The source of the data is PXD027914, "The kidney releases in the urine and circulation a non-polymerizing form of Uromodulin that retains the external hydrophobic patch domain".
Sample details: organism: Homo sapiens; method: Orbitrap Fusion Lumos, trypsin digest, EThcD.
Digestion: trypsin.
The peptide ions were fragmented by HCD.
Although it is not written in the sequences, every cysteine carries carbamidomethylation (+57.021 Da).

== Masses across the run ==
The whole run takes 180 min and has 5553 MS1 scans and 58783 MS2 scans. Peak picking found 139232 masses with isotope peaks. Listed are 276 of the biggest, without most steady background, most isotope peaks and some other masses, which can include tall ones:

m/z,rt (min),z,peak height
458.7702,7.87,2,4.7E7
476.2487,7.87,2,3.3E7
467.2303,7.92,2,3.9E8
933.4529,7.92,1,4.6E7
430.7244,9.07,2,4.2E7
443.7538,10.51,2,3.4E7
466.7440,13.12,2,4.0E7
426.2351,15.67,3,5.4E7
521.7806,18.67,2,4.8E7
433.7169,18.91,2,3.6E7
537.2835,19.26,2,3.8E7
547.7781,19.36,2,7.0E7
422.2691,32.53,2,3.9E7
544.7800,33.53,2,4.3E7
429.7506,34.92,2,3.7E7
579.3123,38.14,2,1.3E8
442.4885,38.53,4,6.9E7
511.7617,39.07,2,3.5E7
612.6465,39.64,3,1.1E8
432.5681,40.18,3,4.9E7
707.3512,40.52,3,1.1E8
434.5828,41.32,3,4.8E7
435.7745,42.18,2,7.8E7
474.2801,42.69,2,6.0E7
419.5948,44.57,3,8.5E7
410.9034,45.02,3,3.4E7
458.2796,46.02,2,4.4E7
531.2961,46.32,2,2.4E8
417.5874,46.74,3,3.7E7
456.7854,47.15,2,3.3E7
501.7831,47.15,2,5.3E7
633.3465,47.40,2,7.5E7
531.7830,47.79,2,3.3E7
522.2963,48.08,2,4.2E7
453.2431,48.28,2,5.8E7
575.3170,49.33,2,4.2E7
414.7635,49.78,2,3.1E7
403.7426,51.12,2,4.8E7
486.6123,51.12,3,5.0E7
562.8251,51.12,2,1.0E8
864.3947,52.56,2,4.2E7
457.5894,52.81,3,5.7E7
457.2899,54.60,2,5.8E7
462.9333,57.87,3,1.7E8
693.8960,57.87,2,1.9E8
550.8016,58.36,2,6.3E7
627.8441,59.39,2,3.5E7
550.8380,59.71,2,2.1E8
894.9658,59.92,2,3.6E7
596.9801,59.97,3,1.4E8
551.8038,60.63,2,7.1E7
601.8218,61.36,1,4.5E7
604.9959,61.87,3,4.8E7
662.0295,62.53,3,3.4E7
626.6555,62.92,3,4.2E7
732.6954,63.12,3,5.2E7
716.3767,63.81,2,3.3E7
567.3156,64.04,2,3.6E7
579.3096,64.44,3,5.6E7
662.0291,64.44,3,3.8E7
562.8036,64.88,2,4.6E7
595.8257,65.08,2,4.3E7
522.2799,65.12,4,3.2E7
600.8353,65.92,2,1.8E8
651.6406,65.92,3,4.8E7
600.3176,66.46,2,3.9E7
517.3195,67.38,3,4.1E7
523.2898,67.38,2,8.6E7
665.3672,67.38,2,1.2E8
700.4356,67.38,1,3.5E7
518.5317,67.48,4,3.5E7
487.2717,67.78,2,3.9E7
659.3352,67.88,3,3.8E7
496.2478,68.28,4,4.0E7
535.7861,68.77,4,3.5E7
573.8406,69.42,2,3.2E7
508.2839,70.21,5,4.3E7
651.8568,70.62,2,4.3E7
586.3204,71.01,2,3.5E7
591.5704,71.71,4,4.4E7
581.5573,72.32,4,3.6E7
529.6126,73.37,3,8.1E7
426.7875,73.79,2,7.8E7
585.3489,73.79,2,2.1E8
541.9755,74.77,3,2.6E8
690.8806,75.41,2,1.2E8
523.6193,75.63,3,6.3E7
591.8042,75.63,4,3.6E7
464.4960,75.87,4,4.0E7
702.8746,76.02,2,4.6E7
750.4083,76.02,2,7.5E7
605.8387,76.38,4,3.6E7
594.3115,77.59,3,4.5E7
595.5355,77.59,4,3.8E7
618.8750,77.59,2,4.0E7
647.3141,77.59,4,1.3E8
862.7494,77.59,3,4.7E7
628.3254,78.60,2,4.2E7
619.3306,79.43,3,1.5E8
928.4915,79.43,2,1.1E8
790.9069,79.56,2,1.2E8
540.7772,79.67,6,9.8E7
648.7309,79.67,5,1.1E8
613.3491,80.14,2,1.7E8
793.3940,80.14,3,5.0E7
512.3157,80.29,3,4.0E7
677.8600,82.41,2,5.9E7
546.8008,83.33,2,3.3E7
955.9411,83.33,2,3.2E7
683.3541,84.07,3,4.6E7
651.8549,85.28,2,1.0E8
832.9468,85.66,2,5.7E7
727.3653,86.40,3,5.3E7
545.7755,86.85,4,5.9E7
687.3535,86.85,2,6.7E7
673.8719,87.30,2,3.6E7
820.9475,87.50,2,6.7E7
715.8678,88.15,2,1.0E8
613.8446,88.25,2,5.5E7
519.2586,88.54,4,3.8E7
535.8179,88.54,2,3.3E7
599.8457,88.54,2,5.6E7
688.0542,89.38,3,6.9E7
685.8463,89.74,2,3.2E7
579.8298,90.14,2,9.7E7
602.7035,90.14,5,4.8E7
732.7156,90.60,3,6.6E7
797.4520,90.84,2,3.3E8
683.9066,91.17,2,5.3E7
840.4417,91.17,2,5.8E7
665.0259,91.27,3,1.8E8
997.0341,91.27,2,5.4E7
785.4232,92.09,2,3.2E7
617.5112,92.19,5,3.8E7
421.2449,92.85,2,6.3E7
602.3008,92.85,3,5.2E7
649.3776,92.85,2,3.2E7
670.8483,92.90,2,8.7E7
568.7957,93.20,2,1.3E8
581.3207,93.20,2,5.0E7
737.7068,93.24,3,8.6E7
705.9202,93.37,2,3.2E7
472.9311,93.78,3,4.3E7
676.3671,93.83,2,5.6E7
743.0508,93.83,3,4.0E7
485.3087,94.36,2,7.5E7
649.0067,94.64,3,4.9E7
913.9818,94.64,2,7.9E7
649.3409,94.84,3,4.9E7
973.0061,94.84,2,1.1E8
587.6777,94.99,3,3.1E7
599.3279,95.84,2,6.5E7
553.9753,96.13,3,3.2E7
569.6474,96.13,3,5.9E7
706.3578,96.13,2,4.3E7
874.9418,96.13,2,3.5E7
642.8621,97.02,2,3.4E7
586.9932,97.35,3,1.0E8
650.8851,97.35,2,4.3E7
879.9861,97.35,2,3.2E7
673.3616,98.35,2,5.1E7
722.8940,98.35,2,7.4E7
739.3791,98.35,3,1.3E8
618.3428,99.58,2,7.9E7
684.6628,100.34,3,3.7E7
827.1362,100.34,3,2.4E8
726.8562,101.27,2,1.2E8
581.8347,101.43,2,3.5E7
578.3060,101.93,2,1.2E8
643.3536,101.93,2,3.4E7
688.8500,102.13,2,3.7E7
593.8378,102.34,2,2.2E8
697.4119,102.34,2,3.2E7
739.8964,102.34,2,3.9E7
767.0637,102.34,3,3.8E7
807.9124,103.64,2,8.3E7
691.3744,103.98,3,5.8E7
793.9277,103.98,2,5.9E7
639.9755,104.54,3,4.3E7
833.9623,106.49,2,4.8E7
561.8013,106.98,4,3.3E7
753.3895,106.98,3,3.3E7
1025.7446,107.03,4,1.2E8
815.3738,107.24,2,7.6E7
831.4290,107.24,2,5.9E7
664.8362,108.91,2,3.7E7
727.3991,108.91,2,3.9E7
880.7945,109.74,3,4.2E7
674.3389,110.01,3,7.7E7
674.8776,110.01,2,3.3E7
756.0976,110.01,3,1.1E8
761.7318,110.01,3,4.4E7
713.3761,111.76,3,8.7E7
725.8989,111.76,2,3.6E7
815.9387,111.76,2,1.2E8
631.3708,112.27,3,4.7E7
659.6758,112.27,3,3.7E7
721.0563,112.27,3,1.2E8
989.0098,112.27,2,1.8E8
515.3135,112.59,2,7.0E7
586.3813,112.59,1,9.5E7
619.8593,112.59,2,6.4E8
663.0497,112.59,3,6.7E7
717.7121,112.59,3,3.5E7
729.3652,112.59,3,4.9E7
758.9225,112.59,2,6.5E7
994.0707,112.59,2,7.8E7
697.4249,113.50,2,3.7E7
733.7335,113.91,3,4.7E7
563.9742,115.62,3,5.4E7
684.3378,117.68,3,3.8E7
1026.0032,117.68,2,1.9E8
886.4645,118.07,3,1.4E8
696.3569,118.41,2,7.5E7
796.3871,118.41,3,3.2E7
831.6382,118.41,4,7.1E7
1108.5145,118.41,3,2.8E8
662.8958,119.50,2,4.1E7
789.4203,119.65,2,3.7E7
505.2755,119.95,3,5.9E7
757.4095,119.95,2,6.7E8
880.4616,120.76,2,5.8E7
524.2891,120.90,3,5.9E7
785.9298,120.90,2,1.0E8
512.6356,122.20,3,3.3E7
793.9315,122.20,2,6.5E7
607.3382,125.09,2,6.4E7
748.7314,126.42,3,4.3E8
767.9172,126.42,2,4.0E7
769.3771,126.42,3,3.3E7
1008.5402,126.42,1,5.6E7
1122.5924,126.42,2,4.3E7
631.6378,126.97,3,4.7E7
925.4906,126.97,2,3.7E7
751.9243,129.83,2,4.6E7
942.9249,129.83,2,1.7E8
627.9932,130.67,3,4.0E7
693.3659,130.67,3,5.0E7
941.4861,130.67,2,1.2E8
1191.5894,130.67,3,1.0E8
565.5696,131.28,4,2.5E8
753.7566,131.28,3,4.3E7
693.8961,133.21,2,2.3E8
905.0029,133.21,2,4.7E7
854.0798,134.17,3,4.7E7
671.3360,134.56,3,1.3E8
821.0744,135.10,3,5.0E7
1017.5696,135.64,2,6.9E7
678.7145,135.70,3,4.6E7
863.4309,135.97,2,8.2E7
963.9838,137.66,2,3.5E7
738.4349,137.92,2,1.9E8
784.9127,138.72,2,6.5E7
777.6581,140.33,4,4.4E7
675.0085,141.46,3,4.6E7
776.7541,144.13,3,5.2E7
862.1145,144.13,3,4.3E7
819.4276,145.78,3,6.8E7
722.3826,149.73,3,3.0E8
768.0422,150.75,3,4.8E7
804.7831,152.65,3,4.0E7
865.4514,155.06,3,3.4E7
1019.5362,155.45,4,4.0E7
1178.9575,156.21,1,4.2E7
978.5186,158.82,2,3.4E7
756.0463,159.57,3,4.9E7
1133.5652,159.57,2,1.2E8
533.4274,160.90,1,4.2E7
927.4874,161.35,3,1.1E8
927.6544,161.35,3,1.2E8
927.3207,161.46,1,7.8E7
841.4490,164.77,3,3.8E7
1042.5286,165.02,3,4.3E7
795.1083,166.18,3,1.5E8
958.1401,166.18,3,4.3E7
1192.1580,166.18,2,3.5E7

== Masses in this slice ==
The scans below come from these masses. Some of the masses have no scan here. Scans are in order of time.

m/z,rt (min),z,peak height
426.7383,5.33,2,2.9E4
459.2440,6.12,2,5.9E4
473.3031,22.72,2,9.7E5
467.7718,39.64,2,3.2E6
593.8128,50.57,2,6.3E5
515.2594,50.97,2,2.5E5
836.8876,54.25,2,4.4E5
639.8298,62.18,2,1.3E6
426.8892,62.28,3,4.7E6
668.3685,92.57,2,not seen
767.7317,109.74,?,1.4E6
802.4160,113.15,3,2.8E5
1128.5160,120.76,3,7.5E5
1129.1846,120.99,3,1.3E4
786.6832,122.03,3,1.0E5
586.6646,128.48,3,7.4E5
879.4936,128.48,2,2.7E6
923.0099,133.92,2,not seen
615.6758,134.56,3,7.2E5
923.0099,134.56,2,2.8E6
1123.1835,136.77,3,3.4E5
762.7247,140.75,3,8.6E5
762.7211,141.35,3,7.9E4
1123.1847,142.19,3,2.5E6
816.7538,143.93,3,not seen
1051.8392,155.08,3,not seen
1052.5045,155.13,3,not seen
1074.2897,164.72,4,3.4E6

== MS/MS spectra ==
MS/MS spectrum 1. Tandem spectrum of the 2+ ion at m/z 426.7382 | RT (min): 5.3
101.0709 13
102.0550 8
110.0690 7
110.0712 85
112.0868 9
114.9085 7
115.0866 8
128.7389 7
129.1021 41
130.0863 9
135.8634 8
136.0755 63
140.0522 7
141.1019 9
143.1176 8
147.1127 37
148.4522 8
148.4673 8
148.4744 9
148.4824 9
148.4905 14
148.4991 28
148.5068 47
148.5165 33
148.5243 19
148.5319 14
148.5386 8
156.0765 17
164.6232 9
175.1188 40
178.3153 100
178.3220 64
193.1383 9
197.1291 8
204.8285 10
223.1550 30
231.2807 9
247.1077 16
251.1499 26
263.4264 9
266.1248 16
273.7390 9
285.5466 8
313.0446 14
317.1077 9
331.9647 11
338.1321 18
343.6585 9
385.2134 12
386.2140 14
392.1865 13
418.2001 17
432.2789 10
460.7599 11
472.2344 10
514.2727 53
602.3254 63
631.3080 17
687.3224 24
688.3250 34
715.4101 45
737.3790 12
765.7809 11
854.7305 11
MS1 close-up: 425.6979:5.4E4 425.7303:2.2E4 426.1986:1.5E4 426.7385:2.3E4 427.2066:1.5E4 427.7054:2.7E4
Ion assignments: none
Interpretation: no reliable match

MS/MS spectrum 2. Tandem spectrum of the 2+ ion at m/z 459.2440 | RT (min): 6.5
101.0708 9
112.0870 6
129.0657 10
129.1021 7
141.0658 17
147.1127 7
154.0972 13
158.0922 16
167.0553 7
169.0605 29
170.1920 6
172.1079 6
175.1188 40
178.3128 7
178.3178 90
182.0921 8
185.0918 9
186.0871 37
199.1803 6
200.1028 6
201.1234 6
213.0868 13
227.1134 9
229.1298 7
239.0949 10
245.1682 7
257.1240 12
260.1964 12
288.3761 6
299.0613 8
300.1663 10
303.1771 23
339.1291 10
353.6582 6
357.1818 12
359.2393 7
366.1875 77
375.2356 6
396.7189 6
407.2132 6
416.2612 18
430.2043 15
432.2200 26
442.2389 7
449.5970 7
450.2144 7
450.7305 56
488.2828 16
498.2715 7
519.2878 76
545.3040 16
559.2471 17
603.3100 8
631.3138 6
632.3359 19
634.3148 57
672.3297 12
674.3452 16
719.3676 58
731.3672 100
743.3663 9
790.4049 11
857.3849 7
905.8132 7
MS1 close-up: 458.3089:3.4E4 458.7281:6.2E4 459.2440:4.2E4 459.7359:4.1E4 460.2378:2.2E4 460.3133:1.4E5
Ion assignments:
112.09  imm(R-NH3)
158.09  y1-NH3
175.12  y1
227.11  b2-NH3
229.13  y2-NH3
359.24  y3
407.21  y7-NH3^2
430.20  b4
450.73  p-NH3^2
488.28  y4
559.25  b5
603.31  y5
672.33  b6
674.35  y6
743.37  b7
Interpretation: SRADEIAR 90%; or SRADELAR 10%
Leucine and isoleucine cannot be told apart here.

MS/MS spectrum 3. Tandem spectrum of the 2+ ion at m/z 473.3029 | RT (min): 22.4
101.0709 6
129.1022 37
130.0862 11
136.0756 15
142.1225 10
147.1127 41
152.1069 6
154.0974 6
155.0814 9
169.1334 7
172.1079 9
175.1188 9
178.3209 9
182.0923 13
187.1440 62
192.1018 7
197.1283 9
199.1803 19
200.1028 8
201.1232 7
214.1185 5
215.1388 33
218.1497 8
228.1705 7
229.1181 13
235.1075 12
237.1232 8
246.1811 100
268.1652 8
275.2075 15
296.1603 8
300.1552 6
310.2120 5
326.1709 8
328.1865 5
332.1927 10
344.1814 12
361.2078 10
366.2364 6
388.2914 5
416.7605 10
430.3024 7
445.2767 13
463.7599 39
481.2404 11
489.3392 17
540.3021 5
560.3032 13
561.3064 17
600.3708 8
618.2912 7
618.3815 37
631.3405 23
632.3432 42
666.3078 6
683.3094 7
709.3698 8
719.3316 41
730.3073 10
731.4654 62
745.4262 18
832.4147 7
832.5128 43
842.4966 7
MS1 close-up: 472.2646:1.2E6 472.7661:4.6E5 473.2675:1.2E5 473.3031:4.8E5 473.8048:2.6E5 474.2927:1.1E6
Ion assignments:
129.10  y1-H2O
130.09  y1-NH3
147.11  y1
187.14  a2
197.13  b2-H2O
215.14  b2
275.21  y2
310.21  b3-H2O
326.17  internal TIE-H2O
344.18  internal TIE
366.24  y6^2
388.29  y3
416.76  y7^2
489.34  y4
540.30  b5-H2O
600.37  y5-H2O
618.38  y5
731.47  y6
832.51  y7
Interpretation: LTIETIKK 99%
Another precursor seems to contribute: QAIADINAK, charge 2, m/z 472.26; its peaks: b2 200.10, y2 218.15, y3 332.19, y4 445.28, y5 560.30, y6 631.34

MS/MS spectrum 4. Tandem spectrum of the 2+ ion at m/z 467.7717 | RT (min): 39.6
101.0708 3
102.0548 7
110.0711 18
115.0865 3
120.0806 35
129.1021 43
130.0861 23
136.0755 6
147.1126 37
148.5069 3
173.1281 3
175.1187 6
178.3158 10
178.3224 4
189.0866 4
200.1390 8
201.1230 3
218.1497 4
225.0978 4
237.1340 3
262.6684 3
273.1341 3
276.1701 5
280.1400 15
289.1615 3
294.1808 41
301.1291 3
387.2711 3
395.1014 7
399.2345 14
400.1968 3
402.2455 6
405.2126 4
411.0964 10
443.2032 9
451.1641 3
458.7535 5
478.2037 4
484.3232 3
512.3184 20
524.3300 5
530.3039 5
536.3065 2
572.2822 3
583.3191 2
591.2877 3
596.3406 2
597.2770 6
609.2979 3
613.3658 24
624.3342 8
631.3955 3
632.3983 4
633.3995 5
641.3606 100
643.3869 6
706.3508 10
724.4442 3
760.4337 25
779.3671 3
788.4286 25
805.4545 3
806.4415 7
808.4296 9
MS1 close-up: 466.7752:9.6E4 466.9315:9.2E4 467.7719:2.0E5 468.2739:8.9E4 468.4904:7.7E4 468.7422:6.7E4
Ion assignments:
102.05  imm(E)
120.08  imm(F)
129.10  y1-H2O
130.09  y1-NH3
147.11  y1
276.17  y2-H2O
294.18  y2
399.23  b3
405.21  y3-H2O
484.32  a4
512.32  b4
536.31  y4
613.37  a5
624.33  b5-NH3
641.36  b5
760.43  a6
788.43  b6
Interpretation: RLELEFK 90%

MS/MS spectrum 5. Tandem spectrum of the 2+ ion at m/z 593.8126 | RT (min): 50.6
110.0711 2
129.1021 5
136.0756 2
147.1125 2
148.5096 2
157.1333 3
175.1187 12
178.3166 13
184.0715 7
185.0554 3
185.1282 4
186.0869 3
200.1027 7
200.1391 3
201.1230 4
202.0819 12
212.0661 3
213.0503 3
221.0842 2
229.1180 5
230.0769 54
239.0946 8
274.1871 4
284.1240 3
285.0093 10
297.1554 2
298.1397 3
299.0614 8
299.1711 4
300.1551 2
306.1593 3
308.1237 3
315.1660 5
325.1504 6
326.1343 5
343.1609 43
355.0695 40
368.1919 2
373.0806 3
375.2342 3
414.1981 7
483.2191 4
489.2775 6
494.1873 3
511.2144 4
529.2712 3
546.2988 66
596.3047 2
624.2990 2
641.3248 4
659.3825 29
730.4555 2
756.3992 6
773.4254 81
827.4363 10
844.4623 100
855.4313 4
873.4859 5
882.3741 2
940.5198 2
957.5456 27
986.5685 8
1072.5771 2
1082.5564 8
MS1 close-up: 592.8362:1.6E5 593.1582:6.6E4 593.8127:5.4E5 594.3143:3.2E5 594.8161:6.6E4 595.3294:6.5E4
Ion assignments:
157.13  internal LA-CO
175.12  y1
185.13  internal LA
186.09  internal AN
201.12  internal TV
202.08  a2
212.07  b2-H2O
213.05  b2-NH3
229.12  internal DL
230.08  b2
274.19  y2
299.17  internal LAN
300.16  internal DLA
315.17  a3
325.15  b3-H2O
326.13  b3-NH3
343.16  b3
375.23  y3
414.20  b4
489.28  y4
511.21  b5-NH3
529.27  y5-NH3
546.30  y5
624.30  b6-NH3
641.32  b6
659.38  y6
756.40  y7-NH3
773.43  y7
827.44  y8-NH3
844.46  y8
940.52  y9-NH3
957.55  y9
1072.58  y10
Interpretation: NDLANLGNTVR 99%

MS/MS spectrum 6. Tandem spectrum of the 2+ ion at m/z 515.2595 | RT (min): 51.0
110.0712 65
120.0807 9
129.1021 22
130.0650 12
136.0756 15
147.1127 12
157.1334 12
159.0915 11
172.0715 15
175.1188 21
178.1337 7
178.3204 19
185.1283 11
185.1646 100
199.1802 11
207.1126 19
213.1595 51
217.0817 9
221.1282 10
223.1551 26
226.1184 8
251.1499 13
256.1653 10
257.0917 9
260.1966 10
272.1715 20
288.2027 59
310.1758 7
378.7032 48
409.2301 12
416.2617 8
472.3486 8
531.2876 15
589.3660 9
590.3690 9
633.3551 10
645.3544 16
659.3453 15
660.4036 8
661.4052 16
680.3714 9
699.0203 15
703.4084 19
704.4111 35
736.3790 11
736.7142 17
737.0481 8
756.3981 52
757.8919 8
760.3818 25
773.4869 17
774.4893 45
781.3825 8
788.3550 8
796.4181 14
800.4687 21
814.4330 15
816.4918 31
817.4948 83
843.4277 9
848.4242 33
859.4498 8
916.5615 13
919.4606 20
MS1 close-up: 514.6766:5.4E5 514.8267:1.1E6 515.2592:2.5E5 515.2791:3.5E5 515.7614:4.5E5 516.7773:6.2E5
Ion assignments:
159.09  imm(W)
175.12  y1
378.70  y6^2
416.26  y3
531.29  y4
659.35  y5
756.40  y6
843.43  y7
Interpretation: WSPQDLQR 90%

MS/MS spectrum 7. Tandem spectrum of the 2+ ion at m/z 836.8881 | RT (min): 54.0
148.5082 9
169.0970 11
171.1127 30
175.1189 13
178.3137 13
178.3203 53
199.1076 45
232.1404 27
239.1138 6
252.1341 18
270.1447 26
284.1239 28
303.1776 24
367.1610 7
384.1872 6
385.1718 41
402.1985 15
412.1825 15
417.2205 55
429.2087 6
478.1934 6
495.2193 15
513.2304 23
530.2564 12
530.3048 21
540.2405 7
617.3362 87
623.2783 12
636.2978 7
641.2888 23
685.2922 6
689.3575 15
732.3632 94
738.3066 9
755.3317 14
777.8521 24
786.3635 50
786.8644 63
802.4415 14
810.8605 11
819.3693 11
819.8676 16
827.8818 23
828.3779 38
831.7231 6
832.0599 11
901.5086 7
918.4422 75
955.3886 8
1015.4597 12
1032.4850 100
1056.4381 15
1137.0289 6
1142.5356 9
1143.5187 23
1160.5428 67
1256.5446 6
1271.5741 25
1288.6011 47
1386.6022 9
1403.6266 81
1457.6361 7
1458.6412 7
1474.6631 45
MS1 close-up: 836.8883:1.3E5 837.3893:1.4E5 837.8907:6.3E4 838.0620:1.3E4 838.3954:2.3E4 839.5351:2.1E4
Ion assignments:
169.10  internal PA
171.11  a2
175.12  y1
199.11  b2
232.14  y2
252.13  b3-H2O
270.14  b3
284.12  internal PAD
303.18  y3
367.16  b4-H2O
385.17  b4
412.18  internal PADQ
417.22  y4
495.22  b5-H2O
513.23  b5
530.30  y5
540.24  internal PADQQ
617.34  y6
623.28  b6-H2O
636.30  y11-NH3^2
641.29  b6
732.36  y7
738.31  b7-NH3
755.33  b7
777.85  y14-NH3^2
786.36  y14^2
786.86  y14^2+i
827.88  p-H2O^2
828.38  p-NH3^2
918.44  y8
1015.46  y9-NH3
1032.49  y9
1056.44  b9
1142.54  y10-H2O
1143.52  y10-NH3
1160.54  y10
1256.54  b11
1271.57  y11-NH3
1288.60  y11
1386.60  y12-NH3
1403.63  y12
1457.64  y13-NH3
1458.64  y13-NH3+i
1474.66  y13
Interpretation: TPADQQNWDSINAGR 99%

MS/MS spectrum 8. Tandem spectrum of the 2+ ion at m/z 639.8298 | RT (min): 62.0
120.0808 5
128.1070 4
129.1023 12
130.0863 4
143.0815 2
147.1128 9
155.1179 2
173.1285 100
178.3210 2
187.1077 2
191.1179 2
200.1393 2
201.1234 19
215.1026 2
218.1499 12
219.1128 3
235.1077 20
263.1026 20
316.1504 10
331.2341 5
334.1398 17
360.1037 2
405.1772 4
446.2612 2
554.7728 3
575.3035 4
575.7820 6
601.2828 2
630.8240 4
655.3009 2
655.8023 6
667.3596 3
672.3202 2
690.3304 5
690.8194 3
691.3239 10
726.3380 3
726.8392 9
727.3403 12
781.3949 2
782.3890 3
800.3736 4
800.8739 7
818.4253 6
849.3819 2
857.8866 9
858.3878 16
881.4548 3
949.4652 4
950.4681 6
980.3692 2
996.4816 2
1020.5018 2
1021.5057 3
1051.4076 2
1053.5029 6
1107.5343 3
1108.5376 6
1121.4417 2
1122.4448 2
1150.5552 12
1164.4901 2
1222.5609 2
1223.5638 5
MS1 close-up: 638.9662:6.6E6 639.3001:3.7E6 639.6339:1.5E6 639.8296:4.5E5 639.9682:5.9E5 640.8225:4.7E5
Ion assignments:
120.08  imm(F)
575.78  y10^2
630.82  p-H2O^2
667.36  y5
782.39  y6
881.45  y7
996.48  y8
1053.50  y9
1150.56  y10
Interpretation: KPGDVDMTIFR 90%
Another precursor seems to contribute: TVDFAASDSAMKDEDIAK, charge 3, m/z 638.63; its peaks: y1 147.11, b2 201.12, y2 218.15, b3 316.15, y3 331.23, y4 446.26, y5 575.30, y6 690.33, y7 818.43, y8 949.47, y9 1020.50, y10 1107.53, y11 1222.56

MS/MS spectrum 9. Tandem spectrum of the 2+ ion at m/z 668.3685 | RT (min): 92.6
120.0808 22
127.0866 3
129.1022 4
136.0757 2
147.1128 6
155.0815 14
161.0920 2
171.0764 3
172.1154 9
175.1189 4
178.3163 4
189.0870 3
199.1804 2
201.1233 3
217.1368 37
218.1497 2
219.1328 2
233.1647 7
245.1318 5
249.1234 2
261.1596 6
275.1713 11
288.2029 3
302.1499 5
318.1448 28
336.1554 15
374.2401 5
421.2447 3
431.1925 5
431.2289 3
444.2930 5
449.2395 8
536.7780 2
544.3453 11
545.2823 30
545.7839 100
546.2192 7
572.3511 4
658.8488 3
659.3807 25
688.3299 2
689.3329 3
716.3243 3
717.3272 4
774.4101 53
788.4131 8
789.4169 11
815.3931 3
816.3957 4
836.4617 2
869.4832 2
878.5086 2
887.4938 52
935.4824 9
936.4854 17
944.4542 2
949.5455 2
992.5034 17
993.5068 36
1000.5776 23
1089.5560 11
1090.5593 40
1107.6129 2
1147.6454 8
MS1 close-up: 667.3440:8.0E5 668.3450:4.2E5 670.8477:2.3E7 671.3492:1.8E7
Ion assignments:
120.08  imm(F)
161.09  a2
171.08  b2-H2O
175.12  y1
189.09  b2
288.20  y2
318.14  b3-H2O
336.16  b3
421.24  a4
431.23  b4-H2O
444.29  y4
449.24  b4
572.35  y5
659.38  y6
774.41  y7
869.48  y8-H2O
887.49  y8
1000.58  y9
1147.65  y10
Interpretation: STFLIDSQGVLR 99%
Another precursor seems to contribute: MIPGFEDGLVGAK, charge 2, m/z 667.34; its peaks: y1 147.11, y2 218.15, b2 245.13, y3 275.17, y4 374.24, y6 544.35, y8 788.41, y9 935.48, y10 992.50, y11 1089.56

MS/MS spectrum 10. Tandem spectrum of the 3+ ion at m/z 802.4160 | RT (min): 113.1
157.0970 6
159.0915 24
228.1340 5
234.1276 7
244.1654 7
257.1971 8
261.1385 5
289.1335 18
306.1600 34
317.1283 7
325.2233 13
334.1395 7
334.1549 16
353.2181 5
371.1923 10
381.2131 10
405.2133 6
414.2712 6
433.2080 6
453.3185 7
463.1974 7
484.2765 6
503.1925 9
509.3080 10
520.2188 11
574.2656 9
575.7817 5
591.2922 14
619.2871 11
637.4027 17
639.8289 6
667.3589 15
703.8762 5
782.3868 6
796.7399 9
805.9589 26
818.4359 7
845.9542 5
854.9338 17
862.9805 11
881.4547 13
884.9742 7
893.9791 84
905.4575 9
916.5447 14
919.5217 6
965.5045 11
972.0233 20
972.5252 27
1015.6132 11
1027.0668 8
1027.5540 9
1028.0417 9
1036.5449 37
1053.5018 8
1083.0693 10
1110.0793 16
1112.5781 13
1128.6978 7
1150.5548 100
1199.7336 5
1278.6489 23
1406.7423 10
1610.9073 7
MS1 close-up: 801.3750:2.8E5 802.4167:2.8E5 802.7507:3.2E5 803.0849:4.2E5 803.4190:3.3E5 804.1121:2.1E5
Relative to scan 8, the neutral mass is about 1126.58 Da heavier. Recurring here: scan 8's y5, y6, y7, y9, y10 and y10^2.
Ion assignments:
157.10  internal GV
159.09  imm(W)
257.20  internal KK
306.16  a2
325.22  internal PVK
334.14  internal FEG
334.15  b2
381.21  internal VPSP
433.21  internal FEGV
453.32  internal PVKK
463.20  b3
509.31  internal PSPVK
520.22  b4
575.78  y10^2
591.29  a5
619.29  b5
637.40  internal PSPVKK
639.83  y11^2
667.36  y5
703.88  y12^2
782.39  y6
796.74  p-NH3^3
881.45  y7
884.97  y16-H2O^2
893.98  y16^2
972.02  y18^2
972.53  y18^2+i
1036.54  y19^2
1053.50  y9
1110.08  y20^2
1150.55  y10
1278.65  y11
1406.74  y12
Interpretation: WFEGVPSPVKKPGDVDMTIFR 99%

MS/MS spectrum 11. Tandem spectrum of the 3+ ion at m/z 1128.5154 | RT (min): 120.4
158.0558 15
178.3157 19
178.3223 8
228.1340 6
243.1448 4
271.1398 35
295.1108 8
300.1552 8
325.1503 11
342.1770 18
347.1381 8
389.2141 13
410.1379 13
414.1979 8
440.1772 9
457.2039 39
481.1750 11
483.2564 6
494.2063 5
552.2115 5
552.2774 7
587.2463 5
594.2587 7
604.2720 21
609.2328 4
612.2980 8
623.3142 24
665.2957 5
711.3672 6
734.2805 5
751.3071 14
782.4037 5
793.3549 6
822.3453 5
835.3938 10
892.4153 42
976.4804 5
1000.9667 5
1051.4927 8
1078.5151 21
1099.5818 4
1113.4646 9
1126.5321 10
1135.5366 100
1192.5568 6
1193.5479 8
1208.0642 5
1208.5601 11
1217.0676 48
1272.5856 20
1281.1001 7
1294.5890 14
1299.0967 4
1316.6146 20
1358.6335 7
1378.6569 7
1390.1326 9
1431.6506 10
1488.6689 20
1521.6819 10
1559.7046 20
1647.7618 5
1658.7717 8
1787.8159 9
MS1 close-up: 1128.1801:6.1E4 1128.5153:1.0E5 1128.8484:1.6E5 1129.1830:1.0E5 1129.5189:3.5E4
Ion assignments:
228.13  b2
300.16  internal LAD
347.14  internal M[Oxidation]AQ
389.21  y3
410.14  internal DFM[Oxidation]
414.20  b4
481.18  internal ADFM[Oxidation]
494.21  internal FM[Oxidation]AQ
552.28  y4
623.31  y5
835.39  y7
892.42  y8
1000.97  y19^2
1051.49  y20^2
1078.52  y10
1193.55  y11
1294.59  y12
1431.65  y13
1488.67  y14
1559.70  y15
1658.77  y16
1787.82  y17
Interpretation: NLADFM[Oxidation]AQYPDTNVEVAGHTDSVGPDAYNQK 99%

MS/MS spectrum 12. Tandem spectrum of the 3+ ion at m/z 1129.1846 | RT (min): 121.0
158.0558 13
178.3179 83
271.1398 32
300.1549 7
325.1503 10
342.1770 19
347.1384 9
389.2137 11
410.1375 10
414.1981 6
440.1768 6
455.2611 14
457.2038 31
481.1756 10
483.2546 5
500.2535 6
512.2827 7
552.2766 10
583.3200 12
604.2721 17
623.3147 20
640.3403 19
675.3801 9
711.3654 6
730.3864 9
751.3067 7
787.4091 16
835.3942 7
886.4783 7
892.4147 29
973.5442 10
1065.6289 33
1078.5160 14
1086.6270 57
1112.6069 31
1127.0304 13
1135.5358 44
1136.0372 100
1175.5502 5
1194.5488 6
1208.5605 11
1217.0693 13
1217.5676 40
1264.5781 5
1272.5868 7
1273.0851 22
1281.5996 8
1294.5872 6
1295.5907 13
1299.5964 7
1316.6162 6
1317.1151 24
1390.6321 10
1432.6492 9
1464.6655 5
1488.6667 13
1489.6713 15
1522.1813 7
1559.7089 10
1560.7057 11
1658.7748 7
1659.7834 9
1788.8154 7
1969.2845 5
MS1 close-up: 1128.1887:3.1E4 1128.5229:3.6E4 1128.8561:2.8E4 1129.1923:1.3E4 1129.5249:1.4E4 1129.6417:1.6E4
Ion assignments:
389.21  y3
414.20  b4
552.28  y4
623.31  y5
835.39  y7
892.41  y8
1078.52  y10
1294.59  y12
1295.59  y12+i
1488.67  y14
1489.67  y14+i
1559.71  y15
1560.71  y15+i
1658.77  y16
1659.78  y16+i
Interpretation: NLADFM[Oxidation]AQYPDTNVEVAGHTDSVGPDAYNQK via the M+2 peak 85%

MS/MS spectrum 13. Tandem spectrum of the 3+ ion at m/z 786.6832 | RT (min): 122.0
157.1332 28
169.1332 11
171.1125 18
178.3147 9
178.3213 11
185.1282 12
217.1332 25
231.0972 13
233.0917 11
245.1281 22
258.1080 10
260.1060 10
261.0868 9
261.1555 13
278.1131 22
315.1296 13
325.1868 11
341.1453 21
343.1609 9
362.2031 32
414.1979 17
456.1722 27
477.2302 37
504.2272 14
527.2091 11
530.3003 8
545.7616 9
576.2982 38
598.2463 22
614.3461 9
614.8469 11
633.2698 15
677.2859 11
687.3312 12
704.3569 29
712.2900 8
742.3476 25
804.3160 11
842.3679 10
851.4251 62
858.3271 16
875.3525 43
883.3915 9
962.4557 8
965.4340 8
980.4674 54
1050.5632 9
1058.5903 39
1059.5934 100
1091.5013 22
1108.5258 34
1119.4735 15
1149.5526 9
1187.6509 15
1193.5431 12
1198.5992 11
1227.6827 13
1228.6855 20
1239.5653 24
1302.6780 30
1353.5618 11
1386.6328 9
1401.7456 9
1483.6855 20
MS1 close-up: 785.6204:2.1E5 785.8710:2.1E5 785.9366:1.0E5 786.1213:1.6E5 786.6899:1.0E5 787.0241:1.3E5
Ion assignments:
217.13  internal PF-CO
245.13  internal PF
258.11  internal QE
260.11  b2-H2O
261.09  b2-NH3
261.16  y3
278.11  b2
315.13  internal QDA
341.15  internal PDQ
343.16  internal QVD
362.20  y4
456.17  internal PDQD
477.23  y5
504.23  internal PFMQ
527.21  internal PDQDA
545.76  y10-H2O^2
576.30  y6
598.25  internal PDQDAA
633.27  internal PFMQE
687.33  y7-NH3
704.36  y7
742.35  y13^2
804.32  b7
851.43  y8
858.33  b8-NH3
875.35  b8
962.46  y9-H2O
980.47  y9
1091.50  y10-NH3
1108.53  y10
1119.47  b10
1239.57  y11
1386.63  y12
1483.69  y13
Interpretation: YNPDQDAAPFMQEFQVDTGGK 99%

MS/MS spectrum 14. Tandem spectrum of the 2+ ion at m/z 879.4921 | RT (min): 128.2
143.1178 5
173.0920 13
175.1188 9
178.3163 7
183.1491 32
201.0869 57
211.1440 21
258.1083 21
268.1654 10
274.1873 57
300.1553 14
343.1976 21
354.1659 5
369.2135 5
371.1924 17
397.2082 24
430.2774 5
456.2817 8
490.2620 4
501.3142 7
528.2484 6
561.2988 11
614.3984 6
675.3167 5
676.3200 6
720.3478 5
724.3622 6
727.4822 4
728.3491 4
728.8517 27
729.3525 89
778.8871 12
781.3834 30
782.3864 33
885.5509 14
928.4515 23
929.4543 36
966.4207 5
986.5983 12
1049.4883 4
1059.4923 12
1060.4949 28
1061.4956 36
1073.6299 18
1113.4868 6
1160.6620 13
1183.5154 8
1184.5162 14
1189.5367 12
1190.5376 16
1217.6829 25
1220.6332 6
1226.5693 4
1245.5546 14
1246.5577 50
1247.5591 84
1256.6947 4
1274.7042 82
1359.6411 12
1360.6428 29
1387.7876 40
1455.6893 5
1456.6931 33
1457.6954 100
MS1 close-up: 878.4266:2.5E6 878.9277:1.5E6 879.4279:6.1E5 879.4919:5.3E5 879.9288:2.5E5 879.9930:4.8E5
Ion assignments:
173.09  a2
175.12  y1
201.09  b2
258.11  b3
343.20  a4
371.19  b4
430.28  y4
501.31  y5
614.40  y6
727.48  y7
885.55  y9
986.60  y10
1073.63  y11
1160.66  y12
1217.68  y13
1256.69  y14-H2O
1274.70  y14
1387.79  y15
Interpretation: AEGILGGSSTGTLLAAALR 99%
Another precursor seems to contribute: AEVPLGEMFGYATDVR, charge 2, m/z 877.93; its peaks: y2 274.19, b3 300.16, b4 397.21, y4 490.26, y5 561.30, y6 724.36, y7 781.38, y8 928.45, y9 1059.49, y11 1245.55, y13 1455.69

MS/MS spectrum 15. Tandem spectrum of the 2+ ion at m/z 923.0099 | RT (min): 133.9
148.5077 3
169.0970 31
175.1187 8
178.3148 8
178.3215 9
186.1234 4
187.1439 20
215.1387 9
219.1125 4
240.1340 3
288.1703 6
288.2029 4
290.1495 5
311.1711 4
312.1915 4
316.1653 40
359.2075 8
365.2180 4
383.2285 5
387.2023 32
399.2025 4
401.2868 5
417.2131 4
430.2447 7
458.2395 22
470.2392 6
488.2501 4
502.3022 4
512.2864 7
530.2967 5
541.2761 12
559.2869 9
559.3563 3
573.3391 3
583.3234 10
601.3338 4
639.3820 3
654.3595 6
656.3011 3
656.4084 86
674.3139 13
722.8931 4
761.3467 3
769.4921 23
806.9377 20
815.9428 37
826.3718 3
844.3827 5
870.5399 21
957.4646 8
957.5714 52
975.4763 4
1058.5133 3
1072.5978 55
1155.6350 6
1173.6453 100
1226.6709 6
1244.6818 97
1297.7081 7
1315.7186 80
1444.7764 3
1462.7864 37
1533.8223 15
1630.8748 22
Ion assignments:
169.10  internal PA
175.12  y1
187.14  a2
215.14  b2
219.11  internal AF
288.20  y2
290.15  internal AFA
312.19  b3
316.17  internal PAF
365.22  b4-H2O
383.23  b4
387.20  internal PAFA
401.29  y3
458.24  internal PAFAA
502.30  a5
512.29  b5-H2O
530.30  b5
559.29  internal PAFAAT
559.36  y5
573.34  a6
583.32  b6-H2O
601.33  b6
639.38  y6-NH3
654.36  b7-H2O
656.41  y6
722.89  y14-H2O^2
769.49  y7
806.94  y16-H2O^2
815.94  y16^2
870.54  y8
957.46  b10-H2O
957.57  y9
975.48  b10
1058.51  b11-H2O
1072.60  y10
1155.64  y11-H2O
1173.65  y11
1226.67  y12-H2O
1244.68  y12
1297.71  y13-H2O
1315.72  y13
1444.78  y14-H2O
1462.79  y14
1533.82  y15
1630.87  y16
Interpretation: TLPAFAATDSTLPSALLR 99%

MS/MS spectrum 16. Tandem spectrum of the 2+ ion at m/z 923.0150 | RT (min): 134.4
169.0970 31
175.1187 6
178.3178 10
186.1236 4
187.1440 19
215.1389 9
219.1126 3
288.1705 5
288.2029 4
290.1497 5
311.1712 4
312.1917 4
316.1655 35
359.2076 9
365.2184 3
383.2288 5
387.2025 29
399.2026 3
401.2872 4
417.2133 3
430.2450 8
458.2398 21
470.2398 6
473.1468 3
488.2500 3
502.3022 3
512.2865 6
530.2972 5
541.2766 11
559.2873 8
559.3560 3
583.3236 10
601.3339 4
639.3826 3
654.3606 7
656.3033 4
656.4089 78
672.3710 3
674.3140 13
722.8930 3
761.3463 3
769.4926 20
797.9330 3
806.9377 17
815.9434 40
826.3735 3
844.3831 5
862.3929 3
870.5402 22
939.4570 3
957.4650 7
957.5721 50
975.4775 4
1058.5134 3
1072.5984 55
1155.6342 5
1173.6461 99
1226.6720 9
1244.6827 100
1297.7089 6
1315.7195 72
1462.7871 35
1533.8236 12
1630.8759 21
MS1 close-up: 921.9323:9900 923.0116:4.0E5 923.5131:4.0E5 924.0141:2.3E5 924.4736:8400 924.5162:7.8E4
The same precursor as scan 15 and at about the same time. Recurring here: that scan's y10, y11, y12, y13, y14, y15, y16 and y16^2.
Ion assignments:
169.10  internal PA
175.12  y1
187.14  a2
215.14  b2
219.11  internal AF
288.20  y2
290.15  internal AFA
312.19  b3
316.17  internal PAF
365.22  b4-H2O
383.23  b4
387.20  internal PAFA
401.29  y3
458.24  internal PAFAA
502.30  a5
512.29  b5-H2O
530.30  b5
559.29  internal PAFAAT
559.36  y5
583.32  b6-H2O
601.33  b6
639.38  y6-NH3
654.36  b7-H2O
656.41  y6
672.37  b7
722.89  y14-H2O^2
769.49  y7
806.94  y16-H2O^2
815.94  y16^2
870.54  y8
957.47  b10-H2O
957.57  y9
975.48  b10
1058.51  b11-H2O
1072.60  y10
1155.63  y11-H2O
1173.65  y11
1226.67  y12-H2O
1244.68  y12
1297.71  y13-H2O
1315.72  y13
1462.79  y14
1533.82  y15
1630.88  y16
Interpretation: TLPAFAATDSTLPSALLR 99%

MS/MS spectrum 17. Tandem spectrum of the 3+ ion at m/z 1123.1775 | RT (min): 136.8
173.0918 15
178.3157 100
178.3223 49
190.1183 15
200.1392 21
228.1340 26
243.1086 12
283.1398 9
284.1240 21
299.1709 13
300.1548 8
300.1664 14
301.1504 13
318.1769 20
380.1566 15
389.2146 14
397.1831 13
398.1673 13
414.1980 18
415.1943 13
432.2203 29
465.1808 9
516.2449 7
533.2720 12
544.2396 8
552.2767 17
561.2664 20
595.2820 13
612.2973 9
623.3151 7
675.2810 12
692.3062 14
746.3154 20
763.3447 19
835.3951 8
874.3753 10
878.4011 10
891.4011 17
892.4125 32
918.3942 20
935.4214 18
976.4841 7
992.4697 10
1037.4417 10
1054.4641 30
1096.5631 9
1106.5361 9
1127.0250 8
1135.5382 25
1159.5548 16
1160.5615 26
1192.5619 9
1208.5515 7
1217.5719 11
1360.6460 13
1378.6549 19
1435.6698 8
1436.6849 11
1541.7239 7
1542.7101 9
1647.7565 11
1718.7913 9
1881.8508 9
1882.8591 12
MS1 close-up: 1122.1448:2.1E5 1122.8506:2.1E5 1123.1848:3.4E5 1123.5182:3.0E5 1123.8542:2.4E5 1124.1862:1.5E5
Compared with scan 11, the neutral mass is about 16.01 Da lighter. The peaks in common include that scan's b2, b4, y3, y4, y5, y7 and y8.
Ion assignments:
200.14  a2
228.13  b2
284.12  internal PDA
299.17  b3
300.15  internal LAD
389.21  y3
414.20  b4
465.18  internal ADFM
533.27  a5
544.24  b5-NH3
552.28  y4
561.27  b5
623.32  y5
675.28  b6-NH3
692.31  b6
746.32  b7-NH3
763.34  b7
835.40  y7
874.38  b8-NH3
891.40  b8
892.41  y8
1037.44  b9-NH3
1054.46  b9
Interpretation: NLADFMAQYPDTNVEVAGHTDSVGPDAYNQK 90%

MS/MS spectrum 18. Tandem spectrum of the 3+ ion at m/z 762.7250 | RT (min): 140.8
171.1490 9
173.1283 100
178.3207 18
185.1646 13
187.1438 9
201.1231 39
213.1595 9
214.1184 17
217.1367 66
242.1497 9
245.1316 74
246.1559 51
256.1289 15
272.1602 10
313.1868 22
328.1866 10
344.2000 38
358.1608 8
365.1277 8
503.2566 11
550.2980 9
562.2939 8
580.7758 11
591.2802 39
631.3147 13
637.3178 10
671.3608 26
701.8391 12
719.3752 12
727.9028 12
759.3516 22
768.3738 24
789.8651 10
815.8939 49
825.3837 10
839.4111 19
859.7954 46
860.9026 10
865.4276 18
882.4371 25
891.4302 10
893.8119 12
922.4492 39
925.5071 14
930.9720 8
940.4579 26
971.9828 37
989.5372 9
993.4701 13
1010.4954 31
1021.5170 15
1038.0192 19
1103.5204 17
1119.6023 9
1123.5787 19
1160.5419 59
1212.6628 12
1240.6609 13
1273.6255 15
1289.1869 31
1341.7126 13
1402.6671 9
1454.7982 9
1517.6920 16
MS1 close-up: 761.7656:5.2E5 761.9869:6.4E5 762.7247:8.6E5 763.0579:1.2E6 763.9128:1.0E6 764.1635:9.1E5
Ion assignments:
185.16  internal LV-CO
213.16  internal LV
214.12  internal VN
217.14  a2
245.13  b2
246.16  y2
313.19  internal VVN
328.19  internal VLD
344.20  b3
358.16  internal LDE
503.26  y5
580.78  y11^2
631.31  y6
637.32  y12^2
701.84  y13^2
759.35  y14^2
768.37  y7
815.89  y15^2
839.41  y8
865.43  y16^2
922.45  y17^2
940.46  y9
971.98  y18^2
1021.52  y19^2
1103.52  y10
1160.54  y11
1273.63  y12
1402.67  y13
1517.69  y14
Interpretation: MLVVNVLDELGYTAHQAADAR 99%
Another precursor seems to contribute: TVATTPGSVVFRNELLELIQYKPMSEK, charge 4, m/z 763.41; its peaks: b2 201.12, b3 272.16, y5 591.28, y6 719.38, y7 882.44, y8 1010.50, y9 1123.58

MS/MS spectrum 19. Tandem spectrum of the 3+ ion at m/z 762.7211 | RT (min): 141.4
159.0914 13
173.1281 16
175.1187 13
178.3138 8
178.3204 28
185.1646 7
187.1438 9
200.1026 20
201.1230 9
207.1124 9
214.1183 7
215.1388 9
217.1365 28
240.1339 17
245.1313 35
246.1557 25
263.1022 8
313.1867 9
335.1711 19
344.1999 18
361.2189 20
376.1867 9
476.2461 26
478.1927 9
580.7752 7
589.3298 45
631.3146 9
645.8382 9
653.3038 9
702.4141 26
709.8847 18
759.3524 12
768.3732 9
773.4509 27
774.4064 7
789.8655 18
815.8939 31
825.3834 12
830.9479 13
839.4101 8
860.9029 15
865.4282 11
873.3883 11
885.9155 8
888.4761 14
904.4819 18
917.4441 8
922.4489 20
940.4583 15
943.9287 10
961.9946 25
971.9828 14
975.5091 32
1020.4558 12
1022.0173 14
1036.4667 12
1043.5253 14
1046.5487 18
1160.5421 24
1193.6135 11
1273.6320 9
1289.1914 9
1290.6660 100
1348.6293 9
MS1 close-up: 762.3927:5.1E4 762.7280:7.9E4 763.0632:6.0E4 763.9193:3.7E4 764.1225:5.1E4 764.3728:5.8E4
The same precursor as scan 18. The peaks in common include scan 18's y11, y11^2, y12, y14^2, y15^2, y16^2, y17^2 and y18^2.
Ion assignments:
175.12  y1
217.14  a2
245.13  b2
246.16  y2
313.19  internal VVN
344.20  b3
580.78  y11^2
631.31  y6
759.35  y14^2
768.37  y7
815.89  y15^2
839.41  y8
865.43  y16^2
922.45  y17^2
940.46  y9
971.98  y18^2
1160.54  y11
1273.63  y12
Interpretation: MLVVNVLDELGYTAHQAADAR 99%
Another precursor seems to contribute: AGAYDFLEKPFASDALLDSVR, charge 3, m/z 762.39; its peaks: b3 200.10, y3 361.22, y4 476.25, b5 478.19, y5 589.33, y6 702.41, y7 773.45, y8 888.48, y9 975.51, y10 1046.55, y11 1193.61, y12 1290.67

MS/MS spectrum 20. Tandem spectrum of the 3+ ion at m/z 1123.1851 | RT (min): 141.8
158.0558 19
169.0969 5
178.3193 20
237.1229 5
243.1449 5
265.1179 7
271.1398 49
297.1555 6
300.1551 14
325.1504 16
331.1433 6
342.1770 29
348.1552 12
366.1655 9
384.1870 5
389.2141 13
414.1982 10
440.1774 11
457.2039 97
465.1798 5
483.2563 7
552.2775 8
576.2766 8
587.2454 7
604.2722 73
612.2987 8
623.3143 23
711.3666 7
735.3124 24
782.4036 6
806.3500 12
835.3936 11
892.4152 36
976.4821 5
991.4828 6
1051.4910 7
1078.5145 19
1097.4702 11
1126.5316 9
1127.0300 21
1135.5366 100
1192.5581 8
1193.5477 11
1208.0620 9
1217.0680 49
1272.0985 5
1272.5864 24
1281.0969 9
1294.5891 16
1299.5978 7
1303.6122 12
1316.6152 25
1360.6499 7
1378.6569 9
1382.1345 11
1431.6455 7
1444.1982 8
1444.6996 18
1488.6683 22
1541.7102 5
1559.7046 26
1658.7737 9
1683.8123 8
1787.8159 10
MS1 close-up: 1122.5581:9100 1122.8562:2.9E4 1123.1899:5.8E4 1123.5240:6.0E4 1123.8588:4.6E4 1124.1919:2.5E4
Same precursor as scan 17, but 5 min later. The peaks in common include scan 17's b4, y3, y4, y5, y7 and y8.
Ion assignments:
300.16  internal LAD
331.14  internal MAQ
389.21  y3
414.20  b4
465.18  internal ADFM
552.28  y4
623.31  y5
835.39  y7
892.42  y8
991.48  y9
1051.49  y20^2
1078.51  y10
1193.55  y11
1294.59  y12
1431.65  y13
1488.67  y14
1559.70  y15
1658.77  y16
1787.82  y17
Interpretation: NLADFMAQYPDTNVEVAGHTDSVGPDAYNQK 90%

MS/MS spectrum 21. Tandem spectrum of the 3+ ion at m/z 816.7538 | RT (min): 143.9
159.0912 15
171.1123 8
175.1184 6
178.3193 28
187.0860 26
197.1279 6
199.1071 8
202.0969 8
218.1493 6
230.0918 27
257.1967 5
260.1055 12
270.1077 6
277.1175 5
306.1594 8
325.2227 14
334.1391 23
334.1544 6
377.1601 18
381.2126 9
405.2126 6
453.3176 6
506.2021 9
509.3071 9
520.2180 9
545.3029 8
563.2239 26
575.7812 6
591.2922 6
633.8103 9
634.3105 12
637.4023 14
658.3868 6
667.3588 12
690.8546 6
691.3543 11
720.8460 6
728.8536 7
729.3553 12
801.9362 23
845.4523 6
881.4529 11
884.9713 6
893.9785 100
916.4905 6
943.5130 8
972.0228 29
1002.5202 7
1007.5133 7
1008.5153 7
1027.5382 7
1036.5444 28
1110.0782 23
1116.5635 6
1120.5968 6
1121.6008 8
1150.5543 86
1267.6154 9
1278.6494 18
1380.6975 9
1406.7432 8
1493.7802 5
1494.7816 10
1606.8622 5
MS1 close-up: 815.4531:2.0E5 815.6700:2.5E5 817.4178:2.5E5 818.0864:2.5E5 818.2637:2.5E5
Against scan 10, the neutral mass is about 43.01 Da heavier. Recurring here: scan 10's y10, y10^2, y11, y12, y16^2, y18^2, y19^2 and y20^2. Moved by the same mass: that scan's b2 to 377.16, b3 to 506.20, b4 to 563.22.
Ion assignments:
159.09  imm(W)
175.12  y1
197.13  internal VP
202.10  a1
230.09  b1
257.20  internal KK
270.11  internal PGD
277.12  internal FE
325.22  internal PVK
334.14  internal FEG
377.16  b2
381.21  internal VPSP
453.32  internal PVKK
506.20  b3
509.31  internal PSPVK
563.22  b4
575.78  y10^2
637.40  internal PSPVKK
667.36  y5
801.94  y14^2
845.45  y15^2
881.45  y7
884.97  y16-H2O^2
893.98  y16^2
943.51  y17^2
972.02  y18^2
1027.54  y19-H2O^2
1036.54  y19^2
1110.08  y20^2
1150.55  y10
1278.65  y11
1406.74  y12
Interpretation: [Carbamyl]-WFEGVPSPVKKPGDVDMTIFR 85%

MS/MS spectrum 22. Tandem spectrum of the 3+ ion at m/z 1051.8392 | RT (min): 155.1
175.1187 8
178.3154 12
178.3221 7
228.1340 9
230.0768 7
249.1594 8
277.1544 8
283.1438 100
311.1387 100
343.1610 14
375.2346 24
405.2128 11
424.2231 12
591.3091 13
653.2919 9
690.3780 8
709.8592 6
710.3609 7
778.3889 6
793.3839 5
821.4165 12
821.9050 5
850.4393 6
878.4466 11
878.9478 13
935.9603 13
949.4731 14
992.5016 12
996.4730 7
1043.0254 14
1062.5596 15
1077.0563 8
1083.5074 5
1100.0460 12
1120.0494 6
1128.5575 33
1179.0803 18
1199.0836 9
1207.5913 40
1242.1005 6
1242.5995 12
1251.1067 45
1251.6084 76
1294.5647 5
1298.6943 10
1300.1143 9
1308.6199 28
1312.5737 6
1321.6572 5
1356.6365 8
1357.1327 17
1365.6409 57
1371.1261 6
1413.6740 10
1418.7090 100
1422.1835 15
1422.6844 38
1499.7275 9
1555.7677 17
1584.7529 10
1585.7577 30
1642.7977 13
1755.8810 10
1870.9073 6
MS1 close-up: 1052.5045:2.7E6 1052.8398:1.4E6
Ion assignments:
175.12  y1
228.13  internal IN
230.08  internal ND
249.16  internal YI-CO
277.15  internal YI
283.14  a2
311.14  b2
343.16  internal IND
375.23  y3
424.22  b3
591.31  y5
653.29  b5
690.38  y6
709.86  y12^2
710.36  y12^2+i
778.39  y13^2
821.42  y7
821.91  y14^2
878.45  y15^2
878.95  y15^2+i
935.96  y16^2
949.47  y8
992.50  y17^2
1043.03  y18^2
1062.56  y9
1100.05  y19^2
1120.05  y20-NH3^2
1128.56  y20^2
1179.08  y21^2
1199.08  y22-NH3^2
1207.59  y22^2
1242.10  y23-H2O^2
1242.60  y23-NH3^2
1251.11  y23^2
1251.61  y23^2+i
1300.11  y24-NH3^2
1308.62  y24^2
1321.66  y11
1356.64  y25-H2O^2
1357.13  y25-NH3^2
1365.64  y25^2
1413.67  y26-NH3^2
1418.71  y12
1422.18  y26^2
1422.68  y26^2+i
1555.77  y13
1642.80  y14
1755.88  y15
1870.91  y16
Interpretation: FYINDSGTGNTLDLSHPCVLQMVTDSLR 99%

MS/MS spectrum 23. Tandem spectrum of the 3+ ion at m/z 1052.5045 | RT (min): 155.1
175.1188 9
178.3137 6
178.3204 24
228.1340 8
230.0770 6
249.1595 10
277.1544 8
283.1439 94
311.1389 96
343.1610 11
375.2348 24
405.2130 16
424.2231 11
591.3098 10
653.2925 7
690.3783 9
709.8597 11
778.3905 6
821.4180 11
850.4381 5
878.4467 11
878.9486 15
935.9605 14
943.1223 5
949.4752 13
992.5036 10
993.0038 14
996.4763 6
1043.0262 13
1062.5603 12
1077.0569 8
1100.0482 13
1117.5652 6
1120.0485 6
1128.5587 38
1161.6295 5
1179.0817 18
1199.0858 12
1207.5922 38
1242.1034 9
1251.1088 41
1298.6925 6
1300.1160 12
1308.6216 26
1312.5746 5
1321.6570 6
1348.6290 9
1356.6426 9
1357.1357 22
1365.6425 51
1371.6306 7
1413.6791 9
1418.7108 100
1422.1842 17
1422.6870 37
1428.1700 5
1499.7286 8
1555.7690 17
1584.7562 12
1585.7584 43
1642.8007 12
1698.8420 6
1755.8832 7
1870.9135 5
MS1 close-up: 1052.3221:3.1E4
Ion assignments:
175.12  y1
228.13  internal IN
230.08  internal ND
249.16  internal YI-CO
277.15  internal YI
283.14  a2
311.14  b2
343.16  internal IND
375.23  y3
424.22  b3
591.31  y5
653.29  b5
690.38  y6
709.86  y12^2
778.39  y13^2
821.42  y7
878.45  y15^2
878.95  y15^2+i
935.96  y16^2
949.48  y8
992.50  y17^2
993.00  y17^2+i
1043.03  y18^2
1062.56  y9
1100.05  y19^2
1120.05  y20-NH3^2
1128.56  y20^2
1161.63  y10
1179.08  y21^2
1199.09  y22-NH3^2
1207.59  y22^2
1242.10  y23-H2O^2
1251.11  y23^2
1300.12  y24-NH3^2
1308.62  y24^2
1321.66  y11
1356.64  y25-H2O^2
1357.14  y25-NH3^2
1365.64  y25^2
1413.68  y26-NH3^2
1418.71  y12
1422.18  y26^2
1422.69  y26^2+i
1555.77  y13
1642.80  y14
1755.88  y15
1870.91  y16
Interpretation: FYINDSGTGNTLDLSHPCVLQMVTDSLR via the M+2 peak 99%

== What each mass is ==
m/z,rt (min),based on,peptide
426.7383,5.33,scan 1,no label
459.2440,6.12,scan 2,SRADEIAR
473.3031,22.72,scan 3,LTIETIKK
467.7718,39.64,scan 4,RLELEFK
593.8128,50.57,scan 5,NDLANLGNTVR
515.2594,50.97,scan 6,WSPQDLQR
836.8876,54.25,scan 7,TPADQQNWDSINAGR
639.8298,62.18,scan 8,KPGDVDMTIFR
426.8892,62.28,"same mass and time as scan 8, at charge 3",KPGDVDMTIFR
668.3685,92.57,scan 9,STFLIDSQGVLR
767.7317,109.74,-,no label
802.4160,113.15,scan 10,WFEGVPSPVKKPGDVDMTIFR
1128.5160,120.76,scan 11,NLADFM[Oxidation]AQYPDTNVEVAGHTDSVGPDAYNQK
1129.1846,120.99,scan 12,NLADFM[Oxidation]AQYPDTNVEVAGHTDSVGPDAYNQK via the M+2 peak
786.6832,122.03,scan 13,YNPDQDAAPFMQEFQVDTGGK
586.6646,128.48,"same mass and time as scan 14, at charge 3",AEGILGGSSTGTLLAAALR
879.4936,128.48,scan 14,AEGILGGSSTGTLLAAALR
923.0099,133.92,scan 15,TLPAFAATDSTLPSALLR
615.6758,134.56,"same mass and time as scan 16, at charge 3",TLPAFAATDSTLPSALLR
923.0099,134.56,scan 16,TLPAFAATDSTLPSALLR
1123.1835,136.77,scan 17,NLADFMAQYPDTNVEVAGHTDSVGPDAYNQK
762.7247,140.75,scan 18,MLVVNVLDELGYTAHQAADAR
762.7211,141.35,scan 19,MLVVNVLDELGYTAHQAADAR
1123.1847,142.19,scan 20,NLADFMAQYPDTNVEVAGHTDSVGPDAYNQK
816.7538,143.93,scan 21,[Carbamyl]-WFEGVPSPVKKPGDVDMTIFR
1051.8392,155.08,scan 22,FYINDSGTGNTLDLSHPCVLQMVTDSLR
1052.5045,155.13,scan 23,FYINDSGTGNTLDLSHPCVLQMVTDSLR via the M+2 peak
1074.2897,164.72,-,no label